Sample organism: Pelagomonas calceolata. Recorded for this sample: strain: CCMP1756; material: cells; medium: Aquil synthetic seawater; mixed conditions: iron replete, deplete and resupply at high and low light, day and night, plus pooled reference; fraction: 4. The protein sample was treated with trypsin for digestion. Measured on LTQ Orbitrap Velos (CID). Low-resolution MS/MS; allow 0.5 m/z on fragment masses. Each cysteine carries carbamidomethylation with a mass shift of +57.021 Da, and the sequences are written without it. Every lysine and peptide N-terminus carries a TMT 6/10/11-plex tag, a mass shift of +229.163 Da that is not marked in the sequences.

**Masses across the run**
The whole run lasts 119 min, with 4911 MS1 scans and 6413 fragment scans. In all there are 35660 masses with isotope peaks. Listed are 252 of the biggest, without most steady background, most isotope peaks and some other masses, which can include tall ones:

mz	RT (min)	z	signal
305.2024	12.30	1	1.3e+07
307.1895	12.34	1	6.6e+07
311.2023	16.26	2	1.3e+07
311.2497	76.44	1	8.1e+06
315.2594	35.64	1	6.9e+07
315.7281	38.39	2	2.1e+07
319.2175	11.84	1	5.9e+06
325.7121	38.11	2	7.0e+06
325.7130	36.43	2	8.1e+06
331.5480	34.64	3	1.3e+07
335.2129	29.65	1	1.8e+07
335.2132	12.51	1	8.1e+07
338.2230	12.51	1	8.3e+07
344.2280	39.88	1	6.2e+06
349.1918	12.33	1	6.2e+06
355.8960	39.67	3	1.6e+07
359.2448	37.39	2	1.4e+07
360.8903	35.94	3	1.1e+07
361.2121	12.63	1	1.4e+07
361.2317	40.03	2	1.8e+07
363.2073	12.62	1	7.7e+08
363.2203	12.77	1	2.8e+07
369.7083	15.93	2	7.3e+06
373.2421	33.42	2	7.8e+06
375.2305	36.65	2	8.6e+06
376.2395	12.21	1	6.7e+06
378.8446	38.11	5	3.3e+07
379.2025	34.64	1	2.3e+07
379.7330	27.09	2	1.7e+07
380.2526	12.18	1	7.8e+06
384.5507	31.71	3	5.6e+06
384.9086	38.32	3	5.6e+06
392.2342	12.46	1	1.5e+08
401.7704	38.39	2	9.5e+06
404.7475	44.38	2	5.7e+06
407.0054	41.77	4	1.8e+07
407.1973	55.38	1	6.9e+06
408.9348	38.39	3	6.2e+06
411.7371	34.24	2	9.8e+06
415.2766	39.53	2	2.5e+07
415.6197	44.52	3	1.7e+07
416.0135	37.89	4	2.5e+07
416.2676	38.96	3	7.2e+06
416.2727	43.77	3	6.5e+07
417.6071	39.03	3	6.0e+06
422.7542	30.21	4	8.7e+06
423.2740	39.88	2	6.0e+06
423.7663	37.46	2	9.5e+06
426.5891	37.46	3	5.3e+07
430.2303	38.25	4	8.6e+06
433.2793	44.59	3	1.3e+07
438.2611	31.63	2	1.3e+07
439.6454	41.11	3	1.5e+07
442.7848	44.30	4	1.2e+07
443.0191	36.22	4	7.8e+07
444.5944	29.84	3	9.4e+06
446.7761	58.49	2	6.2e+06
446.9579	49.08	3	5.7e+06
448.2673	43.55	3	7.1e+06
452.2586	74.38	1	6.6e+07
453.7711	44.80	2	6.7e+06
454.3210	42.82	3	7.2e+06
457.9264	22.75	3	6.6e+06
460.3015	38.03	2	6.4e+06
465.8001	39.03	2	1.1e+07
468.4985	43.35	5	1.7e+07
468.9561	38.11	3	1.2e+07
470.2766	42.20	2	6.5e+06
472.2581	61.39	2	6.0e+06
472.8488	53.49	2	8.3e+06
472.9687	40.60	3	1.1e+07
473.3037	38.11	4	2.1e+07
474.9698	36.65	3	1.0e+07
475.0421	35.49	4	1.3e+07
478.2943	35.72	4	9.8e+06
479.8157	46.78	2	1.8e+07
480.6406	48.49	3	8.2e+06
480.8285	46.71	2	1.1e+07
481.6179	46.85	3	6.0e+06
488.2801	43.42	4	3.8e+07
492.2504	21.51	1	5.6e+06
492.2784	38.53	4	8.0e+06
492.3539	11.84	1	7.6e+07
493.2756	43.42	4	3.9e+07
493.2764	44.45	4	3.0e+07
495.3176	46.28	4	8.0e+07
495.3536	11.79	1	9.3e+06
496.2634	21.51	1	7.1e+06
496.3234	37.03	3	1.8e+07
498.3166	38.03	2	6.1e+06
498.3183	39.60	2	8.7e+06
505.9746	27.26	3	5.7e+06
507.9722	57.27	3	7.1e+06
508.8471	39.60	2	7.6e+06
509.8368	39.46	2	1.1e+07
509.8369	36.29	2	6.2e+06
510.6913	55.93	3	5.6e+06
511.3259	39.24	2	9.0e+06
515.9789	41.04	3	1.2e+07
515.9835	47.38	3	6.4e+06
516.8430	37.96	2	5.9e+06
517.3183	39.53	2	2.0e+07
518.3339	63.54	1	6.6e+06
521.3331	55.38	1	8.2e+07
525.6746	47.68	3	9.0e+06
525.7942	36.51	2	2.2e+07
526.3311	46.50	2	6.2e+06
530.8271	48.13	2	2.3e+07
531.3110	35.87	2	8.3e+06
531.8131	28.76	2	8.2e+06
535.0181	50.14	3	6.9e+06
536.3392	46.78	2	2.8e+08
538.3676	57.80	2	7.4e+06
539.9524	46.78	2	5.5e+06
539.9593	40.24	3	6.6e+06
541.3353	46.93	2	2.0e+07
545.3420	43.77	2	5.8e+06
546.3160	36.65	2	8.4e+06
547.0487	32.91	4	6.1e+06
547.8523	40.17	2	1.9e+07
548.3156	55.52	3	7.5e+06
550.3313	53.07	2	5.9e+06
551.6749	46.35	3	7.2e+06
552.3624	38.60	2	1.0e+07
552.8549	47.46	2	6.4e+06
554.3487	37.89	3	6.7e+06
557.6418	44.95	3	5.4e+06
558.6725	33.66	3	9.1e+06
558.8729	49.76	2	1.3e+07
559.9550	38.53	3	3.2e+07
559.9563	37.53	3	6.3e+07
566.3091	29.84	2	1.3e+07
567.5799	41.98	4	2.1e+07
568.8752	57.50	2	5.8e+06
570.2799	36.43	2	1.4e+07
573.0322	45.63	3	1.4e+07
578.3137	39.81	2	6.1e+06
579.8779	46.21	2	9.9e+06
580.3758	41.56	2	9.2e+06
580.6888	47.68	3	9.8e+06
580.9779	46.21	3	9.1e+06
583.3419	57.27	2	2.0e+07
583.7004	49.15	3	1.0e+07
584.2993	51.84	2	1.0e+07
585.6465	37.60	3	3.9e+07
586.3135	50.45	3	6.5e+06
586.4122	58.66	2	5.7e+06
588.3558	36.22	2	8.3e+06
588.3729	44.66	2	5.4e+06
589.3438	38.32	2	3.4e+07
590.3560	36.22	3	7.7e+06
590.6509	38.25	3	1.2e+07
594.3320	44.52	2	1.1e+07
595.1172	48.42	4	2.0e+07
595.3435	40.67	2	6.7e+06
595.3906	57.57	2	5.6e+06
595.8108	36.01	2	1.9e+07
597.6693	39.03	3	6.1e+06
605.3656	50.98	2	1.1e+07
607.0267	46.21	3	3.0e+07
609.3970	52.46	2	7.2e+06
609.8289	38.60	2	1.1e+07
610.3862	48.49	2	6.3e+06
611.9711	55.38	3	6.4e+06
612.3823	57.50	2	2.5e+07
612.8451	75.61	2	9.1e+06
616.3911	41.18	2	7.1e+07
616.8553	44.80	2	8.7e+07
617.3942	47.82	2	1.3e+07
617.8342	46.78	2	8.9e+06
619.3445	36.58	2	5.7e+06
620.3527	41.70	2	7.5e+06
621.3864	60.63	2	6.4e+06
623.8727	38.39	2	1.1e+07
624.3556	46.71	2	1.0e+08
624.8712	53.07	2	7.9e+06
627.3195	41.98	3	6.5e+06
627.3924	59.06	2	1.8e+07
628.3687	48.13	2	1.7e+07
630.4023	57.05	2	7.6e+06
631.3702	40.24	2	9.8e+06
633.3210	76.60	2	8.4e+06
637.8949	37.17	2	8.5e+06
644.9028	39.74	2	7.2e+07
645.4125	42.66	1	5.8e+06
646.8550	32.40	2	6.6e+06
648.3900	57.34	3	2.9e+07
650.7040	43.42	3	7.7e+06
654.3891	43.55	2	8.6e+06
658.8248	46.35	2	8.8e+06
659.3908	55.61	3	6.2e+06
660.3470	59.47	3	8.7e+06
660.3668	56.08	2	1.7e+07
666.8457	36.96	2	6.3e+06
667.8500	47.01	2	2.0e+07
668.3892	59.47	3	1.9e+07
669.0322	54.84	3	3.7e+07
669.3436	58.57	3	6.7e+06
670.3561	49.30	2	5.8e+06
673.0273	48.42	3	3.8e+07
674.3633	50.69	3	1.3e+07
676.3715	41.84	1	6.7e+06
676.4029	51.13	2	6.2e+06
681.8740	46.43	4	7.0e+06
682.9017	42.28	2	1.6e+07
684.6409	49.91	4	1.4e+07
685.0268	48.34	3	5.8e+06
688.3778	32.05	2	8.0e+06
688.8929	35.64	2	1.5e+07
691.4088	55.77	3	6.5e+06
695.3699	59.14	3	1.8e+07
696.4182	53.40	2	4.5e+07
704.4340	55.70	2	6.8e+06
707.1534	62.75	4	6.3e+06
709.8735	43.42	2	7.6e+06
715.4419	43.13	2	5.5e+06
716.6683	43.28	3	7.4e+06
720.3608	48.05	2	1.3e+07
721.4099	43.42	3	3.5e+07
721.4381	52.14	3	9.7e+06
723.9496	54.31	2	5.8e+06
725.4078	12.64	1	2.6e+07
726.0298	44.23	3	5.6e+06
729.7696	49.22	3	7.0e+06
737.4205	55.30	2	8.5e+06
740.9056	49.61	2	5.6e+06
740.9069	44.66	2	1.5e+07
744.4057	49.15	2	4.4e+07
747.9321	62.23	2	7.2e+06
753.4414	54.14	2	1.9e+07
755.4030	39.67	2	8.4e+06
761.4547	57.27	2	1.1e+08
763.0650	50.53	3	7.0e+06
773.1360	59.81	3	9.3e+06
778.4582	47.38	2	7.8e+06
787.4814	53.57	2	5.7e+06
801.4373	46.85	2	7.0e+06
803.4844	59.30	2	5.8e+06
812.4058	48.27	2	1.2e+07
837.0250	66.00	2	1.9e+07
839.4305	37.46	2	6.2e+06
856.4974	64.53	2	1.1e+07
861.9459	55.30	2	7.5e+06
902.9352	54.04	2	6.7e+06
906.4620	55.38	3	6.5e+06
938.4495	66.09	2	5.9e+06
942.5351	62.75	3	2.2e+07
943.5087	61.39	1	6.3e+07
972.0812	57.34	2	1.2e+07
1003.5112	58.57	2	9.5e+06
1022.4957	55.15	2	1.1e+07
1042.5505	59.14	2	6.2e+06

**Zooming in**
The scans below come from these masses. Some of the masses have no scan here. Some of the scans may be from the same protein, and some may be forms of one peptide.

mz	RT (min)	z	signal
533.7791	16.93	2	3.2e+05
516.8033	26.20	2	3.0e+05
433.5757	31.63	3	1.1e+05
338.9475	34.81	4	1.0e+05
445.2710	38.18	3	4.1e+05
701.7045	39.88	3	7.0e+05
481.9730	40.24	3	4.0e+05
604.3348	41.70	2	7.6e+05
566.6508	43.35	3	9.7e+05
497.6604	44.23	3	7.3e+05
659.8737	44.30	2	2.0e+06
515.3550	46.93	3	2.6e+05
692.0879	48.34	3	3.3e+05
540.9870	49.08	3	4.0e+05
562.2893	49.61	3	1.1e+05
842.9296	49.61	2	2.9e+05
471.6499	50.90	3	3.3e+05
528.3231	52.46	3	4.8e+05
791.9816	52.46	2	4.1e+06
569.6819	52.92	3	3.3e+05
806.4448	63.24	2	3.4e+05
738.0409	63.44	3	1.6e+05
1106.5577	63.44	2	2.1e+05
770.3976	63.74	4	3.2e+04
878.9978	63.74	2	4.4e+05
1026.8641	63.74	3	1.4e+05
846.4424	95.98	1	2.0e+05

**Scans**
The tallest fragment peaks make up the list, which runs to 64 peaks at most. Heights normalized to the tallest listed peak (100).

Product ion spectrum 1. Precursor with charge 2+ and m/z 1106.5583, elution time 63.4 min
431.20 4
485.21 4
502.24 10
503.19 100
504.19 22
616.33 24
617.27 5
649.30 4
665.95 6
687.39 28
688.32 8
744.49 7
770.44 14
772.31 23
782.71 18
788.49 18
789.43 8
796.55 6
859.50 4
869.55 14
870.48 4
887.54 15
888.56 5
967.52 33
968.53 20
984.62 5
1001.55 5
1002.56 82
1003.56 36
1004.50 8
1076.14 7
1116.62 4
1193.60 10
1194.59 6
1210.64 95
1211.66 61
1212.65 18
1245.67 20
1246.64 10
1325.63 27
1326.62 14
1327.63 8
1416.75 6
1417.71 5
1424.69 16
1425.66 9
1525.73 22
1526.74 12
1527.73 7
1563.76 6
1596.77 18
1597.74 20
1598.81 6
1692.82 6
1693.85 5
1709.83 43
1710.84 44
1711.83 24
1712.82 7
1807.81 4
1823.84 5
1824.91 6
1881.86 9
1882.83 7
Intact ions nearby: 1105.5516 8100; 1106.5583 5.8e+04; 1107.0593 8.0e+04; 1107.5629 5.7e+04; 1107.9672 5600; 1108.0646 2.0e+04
Possible identities:
1. TGDIATVDNEGNFFIVDR: 0.99
Protein: 4-coumarate--CoA ligase (PCAL00307_LOCUS15546, A0A7S4EAI3)
Peak assignments:
mz,ion
502.24,y4
649.30,y5
796.55,y6
967.52,y8
1210.64,y10
1325.63,y11
1424.69,y12
1525.73,y13
1596.77,y14
1709.83,y15
1881.86,y17
503.19,b3
616.33,b4
687.39,b5
788.49,b6
887.54,b7
1002.56,b8
1116.62,b9
1245.67,b10
1416.75,b12
1563.76,b13
1823.84,b15
1193.60,y10-NH3
1807.81,y16-NH3
770.44,b6-H2O
869.55,b7-H2O
984.62,b8-H2O
859.50,a7
504.19,b3 M+1
617.27,b4 M+1
688.32,b5 M+1
789.43,b6 M+1
888.56,b7 M+1
968.53,y8 M+1
1003.56,b8 M+1
1194.59,y10-NH3 M+1
1211.66,y10 M+1
1246.64,b10 M+1
1326.62,y11 M+1
1417.71,b12 M+1
1425.66,y12 M+1
1526.74,y13 M+1
1597.74,y14 M+1
1882.83,y17 M+1

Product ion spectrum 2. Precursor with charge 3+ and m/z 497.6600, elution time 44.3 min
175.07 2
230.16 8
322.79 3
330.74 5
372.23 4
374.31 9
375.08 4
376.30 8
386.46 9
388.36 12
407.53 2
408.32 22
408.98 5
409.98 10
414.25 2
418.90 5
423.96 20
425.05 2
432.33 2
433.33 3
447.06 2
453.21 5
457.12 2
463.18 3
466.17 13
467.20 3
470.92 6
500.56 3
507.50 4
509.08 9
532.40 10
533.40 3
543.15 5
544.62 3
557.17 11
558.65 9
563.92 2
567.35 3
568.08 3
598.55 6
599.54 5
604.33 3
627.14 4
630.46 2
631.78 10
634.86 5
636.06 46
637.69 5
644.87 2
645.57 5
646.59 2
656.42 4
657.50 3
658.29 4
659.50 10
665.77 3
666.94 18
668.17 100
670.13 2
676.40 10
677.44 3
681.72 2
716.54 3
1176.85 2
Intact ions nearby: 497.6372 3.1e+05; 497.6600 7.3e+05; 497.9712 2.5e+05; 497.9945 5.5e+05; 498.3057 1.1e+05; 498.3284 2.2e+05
Possible identities:
1. KGMALGVK: 0.98
Protein: Delta-aminolevulinic acid dehydratase (PECAL_6P12020, A0A8J2X3H6)
Peak assignments:
mz,ion
376.30,y1
532.40,y3
645.57,y4
716.54,y5
388.36,b3^2
423.96,b4^2
509.08,b6^2
558.65,b7^2
533.40,y3 M+1
646.59,y4 M+1

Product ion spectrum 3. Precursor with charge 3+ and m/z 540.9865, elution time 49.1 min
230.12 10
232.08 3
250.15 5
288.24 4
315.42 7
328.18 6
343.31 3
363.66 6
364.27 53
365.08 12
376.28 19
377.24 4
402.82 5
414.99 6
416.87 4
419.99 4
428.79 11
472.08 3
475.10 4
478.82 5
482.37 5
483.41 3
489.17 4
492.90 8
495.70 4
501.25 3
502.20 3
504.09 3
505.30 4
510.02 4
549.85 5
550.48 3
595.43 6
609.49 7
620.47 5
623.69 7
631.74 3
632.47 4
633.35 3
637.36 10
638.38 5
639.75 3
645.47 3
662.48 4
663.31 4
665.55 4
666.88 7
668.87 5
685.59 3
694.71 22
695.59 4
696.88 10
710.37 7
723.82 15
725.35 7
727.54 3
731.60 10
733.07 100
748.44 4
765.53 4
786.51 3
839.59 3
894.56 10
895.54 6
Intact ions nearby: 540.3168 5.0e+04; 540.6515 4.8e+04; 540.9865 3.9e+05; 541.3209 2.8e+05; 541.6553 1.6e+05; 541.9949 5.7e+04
Possible identities:
1. IRLDEQNFK: 0.99
Protein: Rieske domain-containing protein (PECAL_2P02240, A0A8J2WYU7)
Peak assignments:
mz,ion
376.28,y1
637.36,y3
765.53,y4
894.56,y5
343.31,b1
727.54,b4
364.27,b4^2
428.79,b5^2
377.24,y1 M+1
638.38,y3 M+1
895.54,y5 M+1

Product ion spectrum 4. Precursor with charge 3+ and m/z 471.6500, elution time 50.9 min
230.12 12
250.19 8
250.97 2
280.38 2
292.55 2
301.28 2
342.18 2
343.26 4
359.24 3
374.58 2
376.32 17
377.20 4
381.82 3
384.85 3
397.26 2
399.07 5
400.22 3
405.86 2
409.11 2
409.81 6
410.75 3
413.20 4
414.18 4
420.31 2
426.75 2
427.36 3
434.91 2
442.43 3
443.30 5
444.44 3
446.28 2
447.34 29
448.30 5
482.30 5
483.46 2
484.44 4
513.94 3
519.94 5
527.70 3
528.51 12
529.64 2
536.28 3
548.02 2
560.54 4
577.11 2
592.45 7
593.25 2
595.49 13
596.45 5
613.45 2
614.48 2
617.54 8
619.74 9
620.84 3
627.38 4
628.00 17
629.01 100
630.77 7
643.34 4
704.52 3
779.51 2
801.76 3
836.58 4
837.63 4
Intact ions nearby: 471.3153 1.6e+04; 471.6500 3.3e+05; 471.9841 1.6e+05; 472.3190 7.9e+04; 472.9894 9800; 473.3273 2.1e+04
Possible identities:
1. IRLPSGLAK: 0.99
Protein: DNA-directed RNA polymerase subunit beta (PECAL_6P09440, A0A8J2SZW4)
Peak assignments:
mz,ion
376.32,y1
447.34,y2
560.54,y3
617.54,y4
704.52,y5
343.26,b1
595.49,b3-NH3
377.20,y1 M+1
448.30,y2 M+1
596.45,b3-NH3 M+1

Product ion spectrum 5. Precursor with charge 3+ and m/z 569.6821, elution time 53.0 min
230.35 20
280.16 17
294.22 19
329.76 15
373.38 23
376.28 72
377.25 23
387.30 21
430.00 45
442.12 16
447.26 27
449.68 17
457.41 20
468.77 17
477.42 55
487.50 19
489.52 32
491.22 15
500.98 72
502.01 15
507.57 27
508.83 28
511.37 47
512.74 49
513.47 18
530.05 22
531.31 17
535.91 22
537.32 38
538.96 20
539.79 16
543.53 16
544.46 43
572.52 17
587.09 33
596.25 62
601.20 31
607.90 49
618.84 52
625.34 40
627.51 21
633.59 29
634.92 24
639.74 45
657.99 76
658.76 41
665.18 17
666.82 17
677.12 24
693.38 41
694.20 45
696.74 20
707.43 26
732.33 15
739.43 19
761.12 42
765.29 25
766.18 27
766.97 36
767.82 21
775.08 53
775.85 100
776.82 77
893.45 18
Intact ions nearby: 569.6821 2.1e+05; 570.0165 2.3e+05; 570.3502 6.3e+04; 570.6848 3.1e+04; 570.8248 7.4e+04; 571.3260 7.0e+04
Possible identities:
1. KVSINSLNAFR: 0.99
Protein: Rubredoxin-like domain-containing protein (PCAL00307_LOCUS6928, A0A7S3ZRQ4)
Peak assignments:
mz,ion
707.43,y6
511.37,y9^2
294.22,b1^2
387.30,b3^2
500.98,b5^2
544.46,b6^2
601.20,b7^2
657.99,b8^2
693.38,b9^2
766.97,b10^2

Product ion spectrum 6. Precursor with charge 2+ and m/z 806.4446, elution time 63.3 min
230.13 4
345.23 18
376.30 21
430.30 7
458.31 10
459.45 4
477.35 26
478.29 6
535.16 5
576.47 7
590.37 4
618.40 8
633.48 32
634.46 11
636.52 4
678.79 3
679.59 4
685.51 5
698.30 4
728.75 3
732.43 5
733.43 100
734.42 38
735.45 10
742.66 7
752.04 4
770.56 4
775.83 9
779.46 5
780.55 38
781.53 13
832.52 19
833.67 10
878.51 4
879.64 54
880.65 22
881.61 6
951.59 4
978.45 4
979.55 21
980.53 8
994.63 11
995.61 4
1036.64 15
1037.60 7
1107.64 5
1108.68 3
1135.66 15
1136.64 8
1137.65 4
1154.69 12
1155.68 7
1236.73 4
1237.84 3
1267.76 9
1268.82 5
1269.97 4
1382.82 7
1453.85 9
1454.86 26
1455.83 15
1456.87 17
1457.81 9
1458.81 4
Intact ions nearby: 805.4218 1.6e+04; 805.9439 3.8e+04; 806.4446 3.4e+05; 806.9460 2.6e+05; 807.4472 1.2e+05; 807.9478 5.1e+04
Possible identities:
1. DLCDVFGVTK: 0.99
Protein: Rubredoxin-like domain-containing protein (PCAL00307_LOCUS6928, A0A7S3ZRQ4)
Peak assignments:
mz,ion
376.30,y1
477.35,y2
576.47,y3
633.48,y4
780.55,y5
879.64,y6
994.63,y7
1154.69,y8
1267.76,y9
345.23,b1
458.31,b2
618.40,b3
733.43,b4
832.52,b5
979.55,b6
1036.64,b7
1135.66,b8
1236.73,b9
430.30,a2
590.37,a3
951.59,a6
1107.64,a8
478.29,y2 M+1
734.42,b4 M+1
781.53,y5 M+1
833.67,b5 M+1
880.65,y6 M+1
980.53,b6 M+1
995.61,y7 M+1
1037.60,b7 M+1
1155.68,y8 M+1
1237.84,b9 M+1
1268.82,y9 M+1

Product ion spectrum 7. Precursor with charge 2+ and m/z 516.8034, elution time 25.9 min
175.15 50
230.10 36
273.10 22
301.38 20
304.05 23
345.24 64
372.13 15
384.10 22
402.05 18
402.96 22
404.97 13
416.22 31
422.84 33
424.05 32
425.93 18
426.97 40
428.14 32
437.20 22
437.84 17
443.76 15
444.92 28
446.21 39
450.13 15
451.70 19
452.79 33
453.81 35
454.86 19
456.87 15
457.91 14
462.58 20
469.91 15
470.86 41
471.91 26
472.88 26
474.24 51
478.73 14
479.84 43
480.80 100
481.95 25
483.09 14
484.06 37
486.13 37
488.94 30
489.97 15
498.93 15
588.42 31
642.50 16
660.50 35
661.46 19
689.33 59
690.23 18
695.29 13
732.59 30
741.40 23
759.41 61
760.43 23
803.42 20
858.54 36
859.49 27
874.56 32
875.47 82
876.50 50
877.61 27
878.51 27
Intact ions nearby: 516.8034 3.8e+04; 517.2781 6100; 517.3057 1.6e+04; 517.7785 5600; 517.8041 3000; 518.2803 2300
Possible identities:
1. AANSSVVR: 0.98
Protein: DNA-directed RNA polymerase subunit beta (PECAL_6P09440, A0A8J2SZW4)
Peak assignments:
mz,ion
175.15,y1
732.59,y7
301.38,b1
372.13,b2
660.50,b5
759.41,b6
858.54,b7
741.40,b6-H2O
760.43,b6 M+1

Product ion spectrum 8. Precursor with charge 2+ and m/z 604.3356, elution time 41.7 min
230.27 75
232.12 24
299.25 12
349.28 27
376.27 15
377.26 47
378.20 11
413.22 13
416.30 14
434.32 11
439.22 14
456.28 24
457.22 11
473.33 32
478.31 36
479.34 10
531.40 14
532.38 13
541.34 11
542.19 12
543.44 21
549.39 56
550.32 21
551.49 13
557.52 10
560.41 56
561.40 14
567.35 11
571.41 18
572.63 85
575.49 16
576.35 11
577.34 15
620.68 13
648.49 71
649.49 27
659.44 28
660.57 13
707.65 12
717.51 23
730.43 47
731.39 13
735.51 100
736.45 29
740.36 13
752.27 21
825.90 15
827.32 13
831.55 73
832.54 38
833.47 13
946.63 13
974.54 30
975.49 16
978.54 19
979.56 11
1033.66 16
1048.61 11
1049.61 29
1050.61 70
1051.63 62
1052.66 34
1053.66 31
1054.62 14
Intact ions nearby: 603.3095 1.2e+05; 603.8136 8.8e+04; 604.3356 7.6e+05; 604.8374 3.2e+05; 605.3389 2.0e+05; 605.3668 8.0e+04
Possible identities:
1. FTAVSPNSR: 0.99
Protein: Uncharacterized protein (PECAL_1P08920, A0A8J2WT84)
Peak assignments:
mz,ion
376.27,y3
473.33,y4
560.41,y5
659.44,y6
730.43,y7
831.55,y8
416.30,y8^2
377.26,b1
478.31,b2
549.39,b3
648.49,b4
735.51,b5
946.63,b7
1033.66,b8
456.28,y4-NH3
531.40,b3-H2O
717.51,b5-H2O
349.28,a1
378.20,b1 M+1
479.34,b2 M+1
550.32,b3 M+1
561.40,y5 M+1
649.49,b4 M+1
660.57,y6 M+1
731.39,y7 M+1
736.45,b5 M+1

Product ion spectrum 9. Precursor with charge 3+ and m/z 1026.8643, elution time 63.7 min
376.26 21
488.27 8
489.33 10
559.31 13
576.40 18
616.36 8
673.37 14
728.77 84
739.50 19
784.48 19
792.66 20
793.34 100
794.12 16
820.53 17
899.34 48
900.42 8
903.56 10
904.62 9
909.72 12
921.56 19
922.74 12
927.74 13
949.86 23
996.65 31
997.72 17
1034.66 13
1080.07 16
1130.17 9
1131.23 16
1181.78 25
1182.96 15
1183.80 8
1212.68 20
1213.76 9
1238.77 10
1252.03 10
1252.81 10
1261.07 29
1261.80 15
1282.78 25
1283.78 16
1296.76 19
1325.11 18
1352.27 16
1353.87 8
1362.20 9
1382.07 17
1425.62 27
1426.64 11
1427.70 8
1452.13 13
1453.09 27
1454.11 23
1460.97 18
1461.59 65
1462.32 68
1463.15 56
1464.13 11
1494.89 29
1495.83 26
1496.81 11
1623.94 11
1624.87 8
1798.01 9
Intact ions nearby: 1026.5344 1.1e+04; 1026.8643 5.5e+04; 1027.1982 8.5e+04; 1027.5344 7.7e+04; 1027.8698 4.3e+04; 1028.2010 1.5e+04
Possible identities:
1. SNGAGGFTLFTPDESRSESGLYSLK: 0.99
Protein: AAA+ ATPase domain-containing protein (PECAL_2P26310, A0A8J2SLW6)
Peak assignments:
mz,ion
376.26,y1
489.33,y2
576.40,y3
739.50,y4
909.72,y6
996.65,y7
1212.68,y9
728.77,y11^2
793.34,y12^2
899.34,y14^2
949.86,y15^2
1130.17,y18^2
1261.07,y21^2
1325.11,y23^2
1382.07,y24^2
488.27,b3
559.31,b4
616.36,b5
673.37,b6
820.53,b7
921.56,b8
1034.66,b9
1181.78,b10
1282.78,b11
1494.89,b13
1623.94,b14
1352.27,b24^2
903.56,b8-H2O
922.74,b8 M+1
997.72,y7 M+1
1182.96,b10 M+1
1213.76,y9 M+1
1283.78,b11 M+1
1495.83,b13 M+1
1624.87,b14 M+1

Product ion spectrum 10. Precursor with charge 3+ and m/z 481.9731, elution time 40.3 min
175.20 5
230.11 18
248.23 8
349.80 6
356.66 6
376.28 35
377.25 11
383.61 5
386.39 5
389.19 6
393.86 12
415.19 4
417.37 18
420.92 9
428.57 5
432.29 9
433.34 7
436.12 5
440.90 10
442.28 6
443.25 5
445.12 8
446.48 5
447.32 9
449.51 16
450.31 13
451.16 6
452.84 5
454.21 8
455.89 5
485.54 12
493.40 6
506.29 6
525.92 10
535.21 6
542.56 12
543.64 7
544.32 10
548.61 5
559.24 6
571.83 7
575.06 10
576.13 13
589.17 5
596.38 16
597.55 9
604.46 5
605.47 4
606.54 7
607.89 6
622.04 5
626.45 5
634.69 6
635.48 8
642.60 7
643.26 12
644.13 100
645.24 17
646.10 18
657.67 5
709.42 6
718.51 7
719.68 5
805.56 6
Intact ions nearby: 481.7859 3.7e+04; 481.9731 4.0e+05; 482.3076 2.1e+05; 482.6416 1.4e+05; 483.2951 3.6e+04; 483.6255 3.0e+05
Possible identities: unknown

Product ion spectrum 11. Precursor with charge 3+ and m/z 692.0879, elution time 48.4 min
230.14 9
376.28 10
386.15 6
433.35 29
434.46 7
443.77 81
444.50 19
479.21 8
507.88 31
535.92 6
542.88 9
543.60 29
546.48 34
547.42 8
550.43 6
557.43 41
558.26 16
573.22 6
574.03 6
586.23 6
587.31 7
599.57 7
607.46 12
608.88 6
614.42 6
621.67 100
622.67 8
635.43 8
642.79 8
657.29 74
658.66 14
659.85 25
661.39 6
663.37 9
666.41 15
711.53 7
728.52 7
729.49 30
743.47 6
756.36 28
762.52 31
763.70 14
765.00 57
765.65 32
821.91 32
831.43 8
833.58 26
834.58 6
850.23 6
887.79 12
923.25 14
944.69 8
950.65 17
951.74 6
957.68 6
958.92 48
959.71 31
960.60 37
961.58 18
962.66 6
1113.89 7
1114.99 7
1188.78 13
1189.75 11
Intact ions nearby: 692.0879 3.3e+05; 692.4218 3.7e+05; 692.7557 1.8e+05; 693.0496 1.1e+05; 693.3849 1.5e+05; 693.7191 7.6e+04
Possible identities:
1. ALKDAGVQASEIGK: 0.99
Protein: Chalcone synthase (PECAL_1P19950, A0A8J2SDG4)
Peak assignments:
mz,ion
376.28,y1
433.35,y2
546.48,y3
762.52,y5
833.58,y6
1188.78,y10
887.79,y13^2
443.77,b4^2
957.68,b5
507.88,b6^2
1113.89,b7
557.43,b7^2
621.67,b8^2
657.29,b9^2
765.00,b11^2
821.91,b12^2
850.23,b13^2
550.43,y9-H2O^2
434.46,y2 M+1
547.42,y3 M+1
763.70,y5 M+1
834.58,y6 M+1
1189.75,y10 M+1

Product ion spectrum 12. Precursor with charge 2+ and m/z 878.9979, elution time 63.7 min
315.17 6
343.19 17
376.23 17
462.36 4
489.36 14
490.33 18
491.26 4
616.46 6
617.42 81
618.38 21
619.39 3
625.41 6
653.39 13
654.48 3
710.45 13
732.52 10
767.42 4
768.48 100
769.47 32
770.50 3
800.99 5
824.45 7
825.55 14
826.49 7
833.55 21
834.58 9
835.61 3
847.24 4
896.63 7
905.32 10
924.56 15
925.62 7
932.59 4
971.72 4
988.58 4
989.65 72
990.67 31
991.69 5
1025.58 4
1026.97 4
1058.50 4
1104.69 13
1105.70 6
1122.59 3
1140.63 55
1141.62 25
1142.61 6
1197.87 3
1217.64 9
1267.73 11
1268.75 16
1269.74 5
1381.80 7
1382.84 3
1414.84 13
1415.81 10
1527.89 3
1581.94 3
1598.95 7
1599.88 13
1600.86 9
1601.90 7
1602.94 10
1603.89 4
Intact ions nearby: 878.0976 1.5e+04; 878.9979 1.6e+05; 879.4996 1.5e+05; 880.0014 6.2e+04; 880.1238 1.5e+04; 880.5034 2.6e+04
Possible identities:
1. LFYDGVTDGALK: 0.99
Protein: Uncharacterized protein (PCAL00307_LOCUS15688, A0A7S4A1C8)
Peak assignments:
mz,ion
376.23,y1
489.36,y2
617.42,y4
732.52,y5
833.55,y6
932.59,y7
989.65,y8
1104.69,y9
1267.73,y10
1414.84,y11
343.19,b1
490.33,b2
653.39,b3
768.48,b4
825.55,b5
924.56,b6
1025.58,b7
1140.63,b8
1268.75,b10
1381.80,b11
971.72,y8-H2O
1122.59,b8-H2O
315.17,a1
462.36,a2
625.41,a3
896.63,a6
491.26,b2 M+1
618.38,y4 M+1
654.48,b3 M+1
769.47,b4 M+1
826.49,b5 M+1
834.58,y6 M+1
925.62,b6 M+1
990.67,y8 M+1
1105.70,y9 M+1
1141.62,b8 M+1
1269.74,b10 M+1
1382.84,b11 M+1
1415.81,y11 M+1

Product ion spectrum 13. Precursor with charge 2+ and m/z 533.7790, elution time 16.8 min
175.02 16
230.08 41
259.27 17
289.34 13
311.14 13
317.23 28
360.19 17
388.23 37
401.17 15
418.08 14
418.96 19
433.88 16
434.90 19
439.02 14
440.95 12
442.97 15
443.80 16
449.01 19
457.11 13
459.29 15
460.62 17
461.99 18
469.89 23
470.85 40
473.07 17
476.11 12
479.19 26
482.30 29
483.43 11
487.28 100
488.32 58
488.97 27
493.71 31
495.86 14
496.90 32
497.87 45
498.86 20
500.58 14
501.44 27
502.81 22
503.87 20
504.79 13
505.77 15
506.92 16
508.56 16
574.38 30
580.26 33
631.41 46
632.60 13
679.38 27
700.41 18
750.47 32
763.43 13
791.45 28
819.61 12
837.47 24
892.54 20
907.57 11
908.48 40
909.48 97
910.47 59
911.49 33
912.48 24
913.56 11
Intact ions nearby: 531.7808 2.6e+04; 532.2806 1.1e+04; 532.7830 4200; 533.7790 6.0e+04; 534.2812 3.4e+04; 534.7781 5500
Possible identities:
1. SAVSGCTR: 0.99
Protein: Rieske domain-containing protein (PECAL_2P02240, A0A8J2WYU7)
Peak assignments:
mz,ion
175.02,y1
580.26,y5
679.38,y6
750.47,y7
317.23,b1
388.23,b2
487.28,b3
574.38,b4
631.41,b5
791.45,b6
892.54,b7
289.34,a1
360.19,a2
459.29,a3
632.60,b5 M+1

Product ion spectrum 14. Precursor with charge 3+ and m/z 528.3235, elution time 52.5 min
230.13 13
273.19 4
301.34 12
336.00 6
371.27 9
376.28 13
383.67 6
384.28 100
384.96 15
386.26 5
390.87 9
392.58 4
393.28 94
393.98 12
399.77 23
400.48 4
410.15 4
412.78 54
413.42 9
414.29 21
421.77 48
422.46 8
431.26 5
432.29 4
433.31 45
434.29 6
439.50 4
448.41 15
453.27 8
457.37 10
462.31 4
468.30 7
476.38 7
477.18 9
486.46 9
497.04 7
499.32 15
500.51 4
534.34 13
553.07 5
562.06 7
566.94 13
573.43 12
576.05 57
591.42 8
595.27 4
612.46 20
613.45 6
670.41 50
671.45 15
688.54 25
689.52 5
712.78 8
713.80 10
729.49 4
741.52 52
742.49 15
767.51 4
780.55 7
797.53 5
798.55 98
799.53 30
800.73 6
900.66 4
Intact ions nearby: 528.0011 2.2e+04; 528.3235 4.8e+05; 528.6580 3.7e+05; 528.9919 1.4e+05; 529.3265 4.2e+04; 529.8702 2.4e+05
Possible identities:
1. GVLLEGPPGTGK: 0.65
2. GVILEGPPGTGK: 0.35
Mass alone cannot separate the I and L versions.
Protein: AAA+ ATPase domain-containing protein (PECAL_2P26310, A0A8J2SLW6)
Peak assignments (first sequence):
mz,ion
376.28,y1
433.31,y2
534.34,y3
591.42,y4
688.54,y5
393.28,y6^2
421.77,y7^2
486.46,y8^2
386.26,b2
499.32,b3
612.46,b4
741.52,b5
371.27,b5^2
798.55,b6
399.77,b6^2
448.41,b7^2
576.05,b10^2
573.43,y4-H2O
670.41,y5-H2O
767.51,y6-H2O
412.78,y7-H2O^2
780.55,b6-H2O
390.87,b6-H2O^2
566.94,b10-H2O^2
434.29,y2 M+1
500.51,b3 M+1
613.45,b4 M+1
689.52,y5 M+1
742.49,b5 M+1
799.53,b6 M+1

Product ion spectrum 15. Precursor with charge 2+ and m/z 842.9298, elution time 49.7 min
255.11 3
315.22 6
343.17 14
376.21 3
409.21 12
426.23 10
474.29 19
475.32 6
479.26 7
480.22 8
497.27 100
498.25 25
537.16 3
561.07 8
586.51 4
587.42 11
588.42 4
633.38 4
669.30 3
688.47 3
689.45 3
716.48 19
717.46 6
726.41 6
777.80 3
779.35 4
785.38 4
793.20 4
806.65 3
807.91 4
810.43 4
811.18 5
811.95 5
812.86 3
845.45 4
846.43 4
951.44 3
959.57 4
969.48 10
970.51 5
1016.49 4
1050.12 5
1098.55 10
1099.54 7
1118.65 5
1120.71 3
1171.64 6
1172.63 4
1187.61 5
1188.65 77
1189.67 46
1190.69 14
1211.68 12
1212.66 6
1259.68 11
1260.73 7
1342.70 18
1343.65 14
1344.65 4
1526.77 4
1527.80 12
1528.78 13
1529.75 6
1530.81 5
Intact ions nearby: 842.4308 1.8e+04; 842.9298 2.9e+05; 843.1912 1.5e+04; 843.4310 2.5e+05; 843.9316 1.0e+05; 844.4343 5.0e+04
Possible identities:
1. IMLEENGGDAPGPR: 0.99
Protein: Derlin (PCAL00307_LOCUS4562, A0A7S3ZP54)
Peak assignments:
mz,ion
426.23,y4
497.27,y5
669.30,y7
726.41,y8
969.48,y10
1098.55,y11
1211.68,y12
1342.70,y13
343.17,b1
474.29,b2
587.42,b3
716.48,b4
845.45,b5
959.57,b6
1016.49,b7
1188.65,b9
1259.68,b10
255.11,y2-NH3
409.21,y4-NH3
479.26,y5-H2O
480.22,y5-NH3
951.44,y10-H2O
1171.64,b9-NH3
315.22,a1
688.47,a4
475.32,b2 M+1
498.25,y5 M+1
588.42,b3 M+1
717.46,b4 M+1
970.51,y10 M+1
1099.54,y11 M+1
1172.63,b9-NH3 M+1
1189.67,b9 M+1
1212.66,y12 M+1
1260.73,b10 M+1
1343.65,y13 M+1

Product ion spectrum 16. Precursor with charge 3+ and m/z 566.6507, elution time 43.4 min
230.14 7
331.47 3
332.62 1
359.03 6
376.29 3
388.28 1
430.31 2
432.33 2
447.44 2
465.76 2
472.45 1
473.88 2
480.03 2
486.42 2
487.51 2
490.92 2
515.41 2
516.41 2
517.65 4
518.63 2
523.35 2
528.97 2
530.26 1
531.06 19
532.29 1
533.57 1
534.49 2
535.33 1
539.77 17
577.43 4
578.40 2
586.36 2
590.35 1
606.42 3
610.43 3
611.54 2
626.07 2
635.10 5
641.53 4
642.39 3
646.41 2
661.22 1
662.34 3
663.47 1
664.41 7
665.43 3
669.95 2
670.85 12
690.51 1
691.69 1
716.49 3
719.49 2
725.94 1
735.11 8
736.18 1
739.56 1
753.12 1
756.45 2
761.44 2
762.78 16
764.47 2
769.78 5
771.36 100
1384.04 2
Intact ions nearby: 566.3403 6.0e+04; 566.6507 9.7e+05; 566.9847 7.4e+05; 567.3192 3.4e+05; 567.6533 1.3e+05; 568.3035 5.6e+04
Possible identities:
1. EAFSPNSGFKR: 0.95
Protein: Intraflagellar transport protein 52 homolog (PCAL00307_LOCUS7104, A0A7S3ZRS8)
Peak assignments:
mz,ion
635.10,y9^2
670.85,y10^2
447.44,y10^3
430.31,b2
577.43,b3
664.41,b4
762.78,b10^2
626.07,y9-H2O^2
578.40,b3 M+1
665.43,b4 M+1

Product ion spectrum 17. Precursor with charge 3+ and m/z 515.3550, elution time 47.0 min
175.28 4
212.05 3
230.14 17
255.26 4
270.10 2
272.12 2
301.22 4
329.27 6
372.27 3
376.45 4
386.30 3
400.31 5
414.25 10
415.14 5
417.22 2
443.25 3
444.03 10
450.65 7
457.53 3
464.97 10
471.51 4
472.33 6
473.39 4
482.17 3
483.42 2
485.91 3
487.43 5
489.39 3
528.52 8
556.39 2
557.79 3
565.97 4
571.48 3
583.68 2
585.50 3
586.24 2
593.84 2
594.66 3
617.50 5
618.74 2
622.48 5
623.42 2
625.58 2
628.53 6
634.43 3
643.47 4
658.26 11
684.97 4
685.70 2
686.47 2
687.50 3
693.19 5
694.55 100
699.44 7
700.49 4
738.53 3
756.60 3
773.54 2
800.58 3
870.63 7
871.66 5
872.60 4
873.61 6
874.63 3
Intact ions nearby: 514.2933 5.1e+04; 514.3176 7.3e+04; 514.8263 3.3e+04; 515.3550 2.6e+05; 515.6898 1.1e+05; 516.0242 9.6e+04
Possible identities:
1. ALKGVQLK: 0.90
Protein: AMP-dependent synthetase/ligase domain-containing protein (PCAL00307_LOCUS13891, A0A7S4E9K7)
Peak assignments:
mz,ion
376.45,y1
489.39,y2
617.50,y3
773.54,y5
301.22,b1
414.25,b2

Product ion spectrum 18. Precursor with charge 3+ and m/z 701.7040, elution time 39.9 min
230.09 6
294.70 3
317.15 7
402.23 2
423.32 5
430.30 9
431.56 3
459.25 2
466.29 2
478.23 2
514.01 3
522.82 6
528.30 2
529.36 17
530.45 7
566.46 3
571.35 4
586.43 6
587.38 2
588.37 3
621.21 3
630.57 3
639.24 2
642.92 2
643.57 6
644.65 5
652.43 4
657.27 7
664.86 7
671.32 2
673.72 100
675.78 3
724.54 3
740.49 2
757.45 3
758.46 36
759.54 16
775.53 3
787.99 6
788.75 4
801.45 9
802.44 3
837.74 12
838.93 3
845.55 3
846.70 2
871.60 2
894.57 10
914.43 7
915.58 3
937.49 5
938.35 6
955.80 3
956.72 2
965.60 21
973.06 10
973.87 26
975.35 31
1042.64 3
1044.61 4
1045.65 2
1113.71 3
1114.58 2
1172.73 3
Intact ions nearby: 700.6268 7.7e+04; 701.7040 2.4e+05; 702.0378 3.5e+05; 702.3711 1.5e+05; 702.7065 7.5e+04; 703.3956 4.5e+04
Possible identities:
1. SIVGGDSQAQLTEEQRR: 0.99
Protein: histone acetyltransferase (PECAL_5P09790, A0A8J2ST16)
Peak assignments:
mz,ion
459.25,y3
588.37,y4
673.72,y11^2
787.99,y14^2
837.74,y15^2
317.15,b1
430.30,b2
529.36,b3
586.43,b4
845.55,b7
1044.61,b9
522.82,b9^2
1172.73,b10
571.35,y4-NH3
801.45,y6-NH3
740.49,b6-H2O
402.23,a2
758.46,b6 or b13^2
587.38,b4 M+1
802.44,y6-NH3 M+1
1045.65,b9 M+1

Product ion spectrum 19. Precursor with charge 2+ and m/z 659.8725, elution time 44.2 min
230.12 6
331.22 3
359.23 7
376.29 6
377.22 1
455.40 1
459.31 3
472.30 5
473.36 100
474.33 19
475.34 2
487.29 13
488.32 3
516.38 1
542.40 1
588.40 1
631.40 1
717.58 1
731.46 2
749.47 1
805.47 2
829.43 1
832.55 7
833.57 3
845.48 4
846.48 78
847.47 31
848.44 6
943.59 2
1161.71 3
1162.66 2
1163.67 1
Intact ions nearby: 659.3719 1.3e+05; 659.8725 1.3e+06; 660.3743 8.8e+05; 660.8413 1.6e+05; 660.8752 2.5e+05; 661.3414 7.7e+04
Possible identities:
1. EQPFDPK: 0.85
Protein: AMP-dependent synthetase/ligase domain-containing protein (PCAL00307_LOCUS13891, A0A7S4E9K7)
Peak assignments:
mz,ion
376.29,y1
473.36,y2
588.40,y3
832.55,y5
487.29,b2
731.46,b4
846.48,b5
455.40,y2-H2O
829.43,b5-NH3
331.22,a1
459.31,a2
377.22,y1 M+1
474.33,y2 M+1
488.32,b2 M+1
833.57,y5 M+1
847.47,b5 M+1

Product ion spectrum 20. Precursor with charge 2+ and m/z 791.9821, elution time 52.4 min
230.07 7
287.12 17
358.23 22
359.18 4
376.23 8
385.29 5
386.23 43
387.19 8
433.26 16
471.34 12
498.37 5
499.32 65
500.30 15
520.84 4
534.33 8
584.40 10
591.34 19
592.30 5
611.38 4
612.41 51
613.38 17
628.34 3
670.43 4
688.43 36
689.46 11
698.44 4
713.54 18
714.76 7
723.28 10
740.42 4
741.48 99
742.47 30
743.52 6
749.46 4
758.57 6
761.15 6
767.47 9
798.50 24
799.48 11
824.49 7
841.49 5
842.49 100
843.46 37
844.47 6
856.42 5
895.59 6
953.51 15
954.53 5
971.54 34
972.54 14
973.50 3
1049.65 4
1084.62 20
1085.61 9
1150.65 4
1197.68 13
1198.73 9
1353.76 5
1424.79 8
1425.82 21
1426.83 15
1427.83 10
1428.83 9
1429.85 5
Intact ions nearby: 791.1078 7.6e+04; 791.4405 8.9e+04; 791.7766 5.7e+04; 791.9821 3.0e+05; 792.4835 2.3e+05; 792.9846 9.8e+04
Possible identities:
1. GVLLEGPPGTGK: 0.65
2. GVILEGPPGTGK: 0.35
Mass alone cannot separate the I and L versions.
Protein: AAA+ ATPase domain-containing protein (PECAL_2P26310, A0A8J2SLW6)
Peak assignments (first sequence):
mz,ion
376.23,y1
433.26,y2
534.33,y3
591.34,y4
688.43,y5
842.49,y7
971.54,y8
1084.62,y9
1197.68,y10
287.12,b1
386.23,b2
499.32,b3
612.41,b4
741.48,b5
798.50,b6
895.59,b7
1049.65,b9
1150.65,b10
670.43,y5-H2O
767.47,y6-H2O
824.49,y7-H2O
953.51,y8-H2O
471.34,a3
584.40,a4
713.54,a5
358.23,a2 or y1-H2O
387.19,b2 M+1
500.30,b3 M+1
592.30,y4 M+1
613.38,b4 M+1
689.46,y5 M+1
742.47,b5 M+1
799.48,b6 M+1
843.46,y7 M+1
972.54,y8 M+1
1085.61,y9 M+1
1198.73,y10 M+1

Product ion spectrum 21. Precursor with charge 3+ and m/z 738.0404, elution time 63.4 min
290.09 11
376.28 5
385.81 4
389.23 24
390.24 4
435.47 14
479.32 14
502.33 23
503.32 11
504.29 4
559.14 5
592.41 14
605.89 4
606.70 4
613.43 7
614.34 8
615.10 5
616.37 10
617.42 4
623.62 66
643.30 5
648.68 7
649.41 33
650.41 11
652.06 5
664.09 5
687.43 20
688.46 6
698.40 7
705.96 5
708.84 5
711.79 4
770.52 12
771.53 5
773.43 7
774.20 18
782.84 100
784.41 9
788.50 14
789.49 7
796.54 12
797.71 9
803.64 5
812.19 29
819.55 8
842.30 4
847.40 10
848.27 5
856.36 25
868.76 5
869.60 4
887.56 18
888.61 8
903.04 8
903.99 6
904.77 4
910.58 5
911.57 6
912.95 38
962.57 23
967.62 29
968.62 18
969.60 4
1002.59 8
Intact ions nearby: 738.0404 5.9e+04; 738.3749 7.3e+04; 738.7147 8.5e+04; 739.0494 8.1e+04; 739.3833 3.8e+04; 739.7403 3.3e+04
The same neutral mass as scan 1, at another charge and at about the same time. The peaks in common include scan 1's b5, b6, b7, b8, y4, y5, y6 and y8.
Possible identities:
1. TGDIATVDNEGNFFIVDR: 0.99
Protein: 4-coumarate--CoA ligase (PCAL00307_LOCUS15546, A0A7S4EAI3)
Peak assignments:
mz,ion
290.09,y2
389.23,y3
502.33,y4
649.41,y5
796.54,y6
910.58,y7
967.62,y8
605.89,y10^2
616.37,b4
687.43,b5
788.50,b6
887.56,b7
1002.59,b8
623.62,b10^2
652.06,b11^2
708.84,b12^2
782.84,b13^2
856.36,b14^2
770.52,b6-H2O
912.95,y16^2 or b15^2
390.24,y3 M+1
617.42,b4 M+1
650.41,y5 M+1
688.46,b5 M+1
771.53,b6-H2O M+1
789.49,b6 M+1
888.61,b7 M+1
968.62,y8 M+1

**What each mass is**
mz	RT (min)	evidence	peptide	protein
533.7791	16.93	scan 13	SAVSGCTR	Rieske domain-containing protein (A0A8J2WYU7)
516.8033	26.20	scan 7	AANSSVVR	DNA-directed RNA polymerase subunit beta (A0A8J2SZW4)
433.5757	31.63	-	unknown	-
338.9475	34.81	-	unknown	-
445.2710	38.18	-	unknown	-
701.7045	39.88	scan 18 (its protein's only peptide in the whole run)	SIVGGDSQAQLTEEQRR	histone acetyltransferase (A0A8J2ST16) (rests on one peptide)
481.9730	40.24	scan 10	unknown	-
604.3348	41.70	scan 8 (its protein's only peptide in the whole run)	FTAVSPNSR	Uncharacterized protein (A0A8J2WT84) (rests on one peptide)
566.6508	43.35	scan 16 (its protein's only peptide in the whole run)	EAFSPNSGFKR	Intraflagellar transport protein 52 homolog (A0A7S3ZRS8) (rests on one peptide)
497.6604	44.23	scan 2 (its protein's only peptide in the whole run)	KGMALGVK	Delta-aminolevulinic acid dehydratase (A0A8J2X3H6) (rests on one peptide)
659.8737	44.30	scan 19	EQPFDPK	AMP-dependent synthetase/ligase domain-containing protein (A0A7S4E9K7)
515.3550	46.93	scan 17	ALKGVQLK	AMP-dependent synthetase/ligase domain-containing protein (A0A7S4E9K7)
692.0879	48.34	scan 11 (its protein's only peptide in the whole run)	ALKDAGVQASEIGK	Chalcone synthase (A0A8J2SDG4) (rests on one peptide)
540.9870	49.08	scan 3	IRLDEQNFK	Rieske domain-containing protein (A0A8J2WYU7)
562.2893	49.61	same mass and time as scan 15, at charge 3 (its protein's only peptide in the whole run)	IMLEENGGDAPGPR	Derlin (A0A7S3ZP54) (rests on one peptide)
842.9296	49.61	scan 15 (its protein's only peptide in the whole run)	IMLEENGGDAPGPR	Derlin (A0A7S3ZP54) (rests on one peptide)
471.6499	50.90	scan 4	IRLPSGLAK	DNA-directed RNA polymerase subunit beta (A0A8J2SZW4)
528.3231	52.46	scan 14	GVLLEGPPGTGK (I or L uncertain)	AAA+ ATPase domain-containing protein (A0A8J2SLW6)
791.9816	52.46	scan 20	GVLLEGPPGTGK (I or L uncertain)	AAA+ ATPase domain-containing protein (A0A8J2SLW6)
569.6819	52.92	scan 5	KVSINSLNAFR	Rubredoxin-like domain-containing protein (A0A7S3ZRQ4)
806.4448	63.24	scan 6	DLCDVFGVTK	Rubredoxin-like domain-containing protein (A0A7S3ZRQ4)
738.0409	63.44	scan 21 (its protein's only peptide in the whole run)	TGDIATVDNEGNFFIVDR	4-coumarate--CoA ligase (A0A7S4EAI3) (rests on one peptide)
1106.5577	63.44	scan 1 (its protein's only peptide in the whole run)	TGDIATVDNEGNFFIVDR	4-coumarate--CoA ligase (A0A7S4EAI3) (rests on one peptide)
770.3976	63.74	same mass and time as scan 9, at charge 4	SNGAGGFTLFTPDESRSESGLYSLK	AAA+ ATPase domain-containing protein (A0A8J2SLW6)
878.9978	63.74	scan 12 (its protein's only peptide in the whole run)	LFYDGVTDGALK	Uncharacterized protein (A0A7S4A1C8) (rests on one peptide)
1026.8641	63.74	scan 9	SNGAGGFTLFTPDESRSESGLYSLK	AAA+ ATPase domain-containing protein (A0A8J2SLW6)
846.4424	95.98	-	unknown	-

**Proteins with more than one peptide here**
- Scans 3 and 13: 2 peptides of Rieske domain-containing protein (PECAL_2P02240, A0A8J2WYU7). These scans cover residues 561-569 and 739-746 of its 1062 residues.
- Scans 4 and 7: 2 peptides of DNA-directed RNA polymerase subunit beta (PECAL_6P09440, A0A8J2SZW4). These scans cover residues 179-187 and 1212-1219 of its 1244 residues.
- Scans 5 and 6: 2 peptides of Rubredoxin-like domain-containing protein (PCAL00307_LOCUS6928, A0A7S3ZRQ4). These scans cover residues 146-166 of its 360 residues.
- Scans 9, 14 and 20: 2 peptides of AAA+ ATPase domain-containing protein (PECAL_2P26310, A0A8J2SLW6). These scans cover residues 245-256 and 499-523 of its 671 residues.
- Scans 17 and 19: 2 peptides of AMP-dependent synthetase/ligase domain-containing protein (PCAL00307_LOCUS13891, A0A7S4E9K7). These scans cover residues 396-402 and 412-419 of its 643 residues.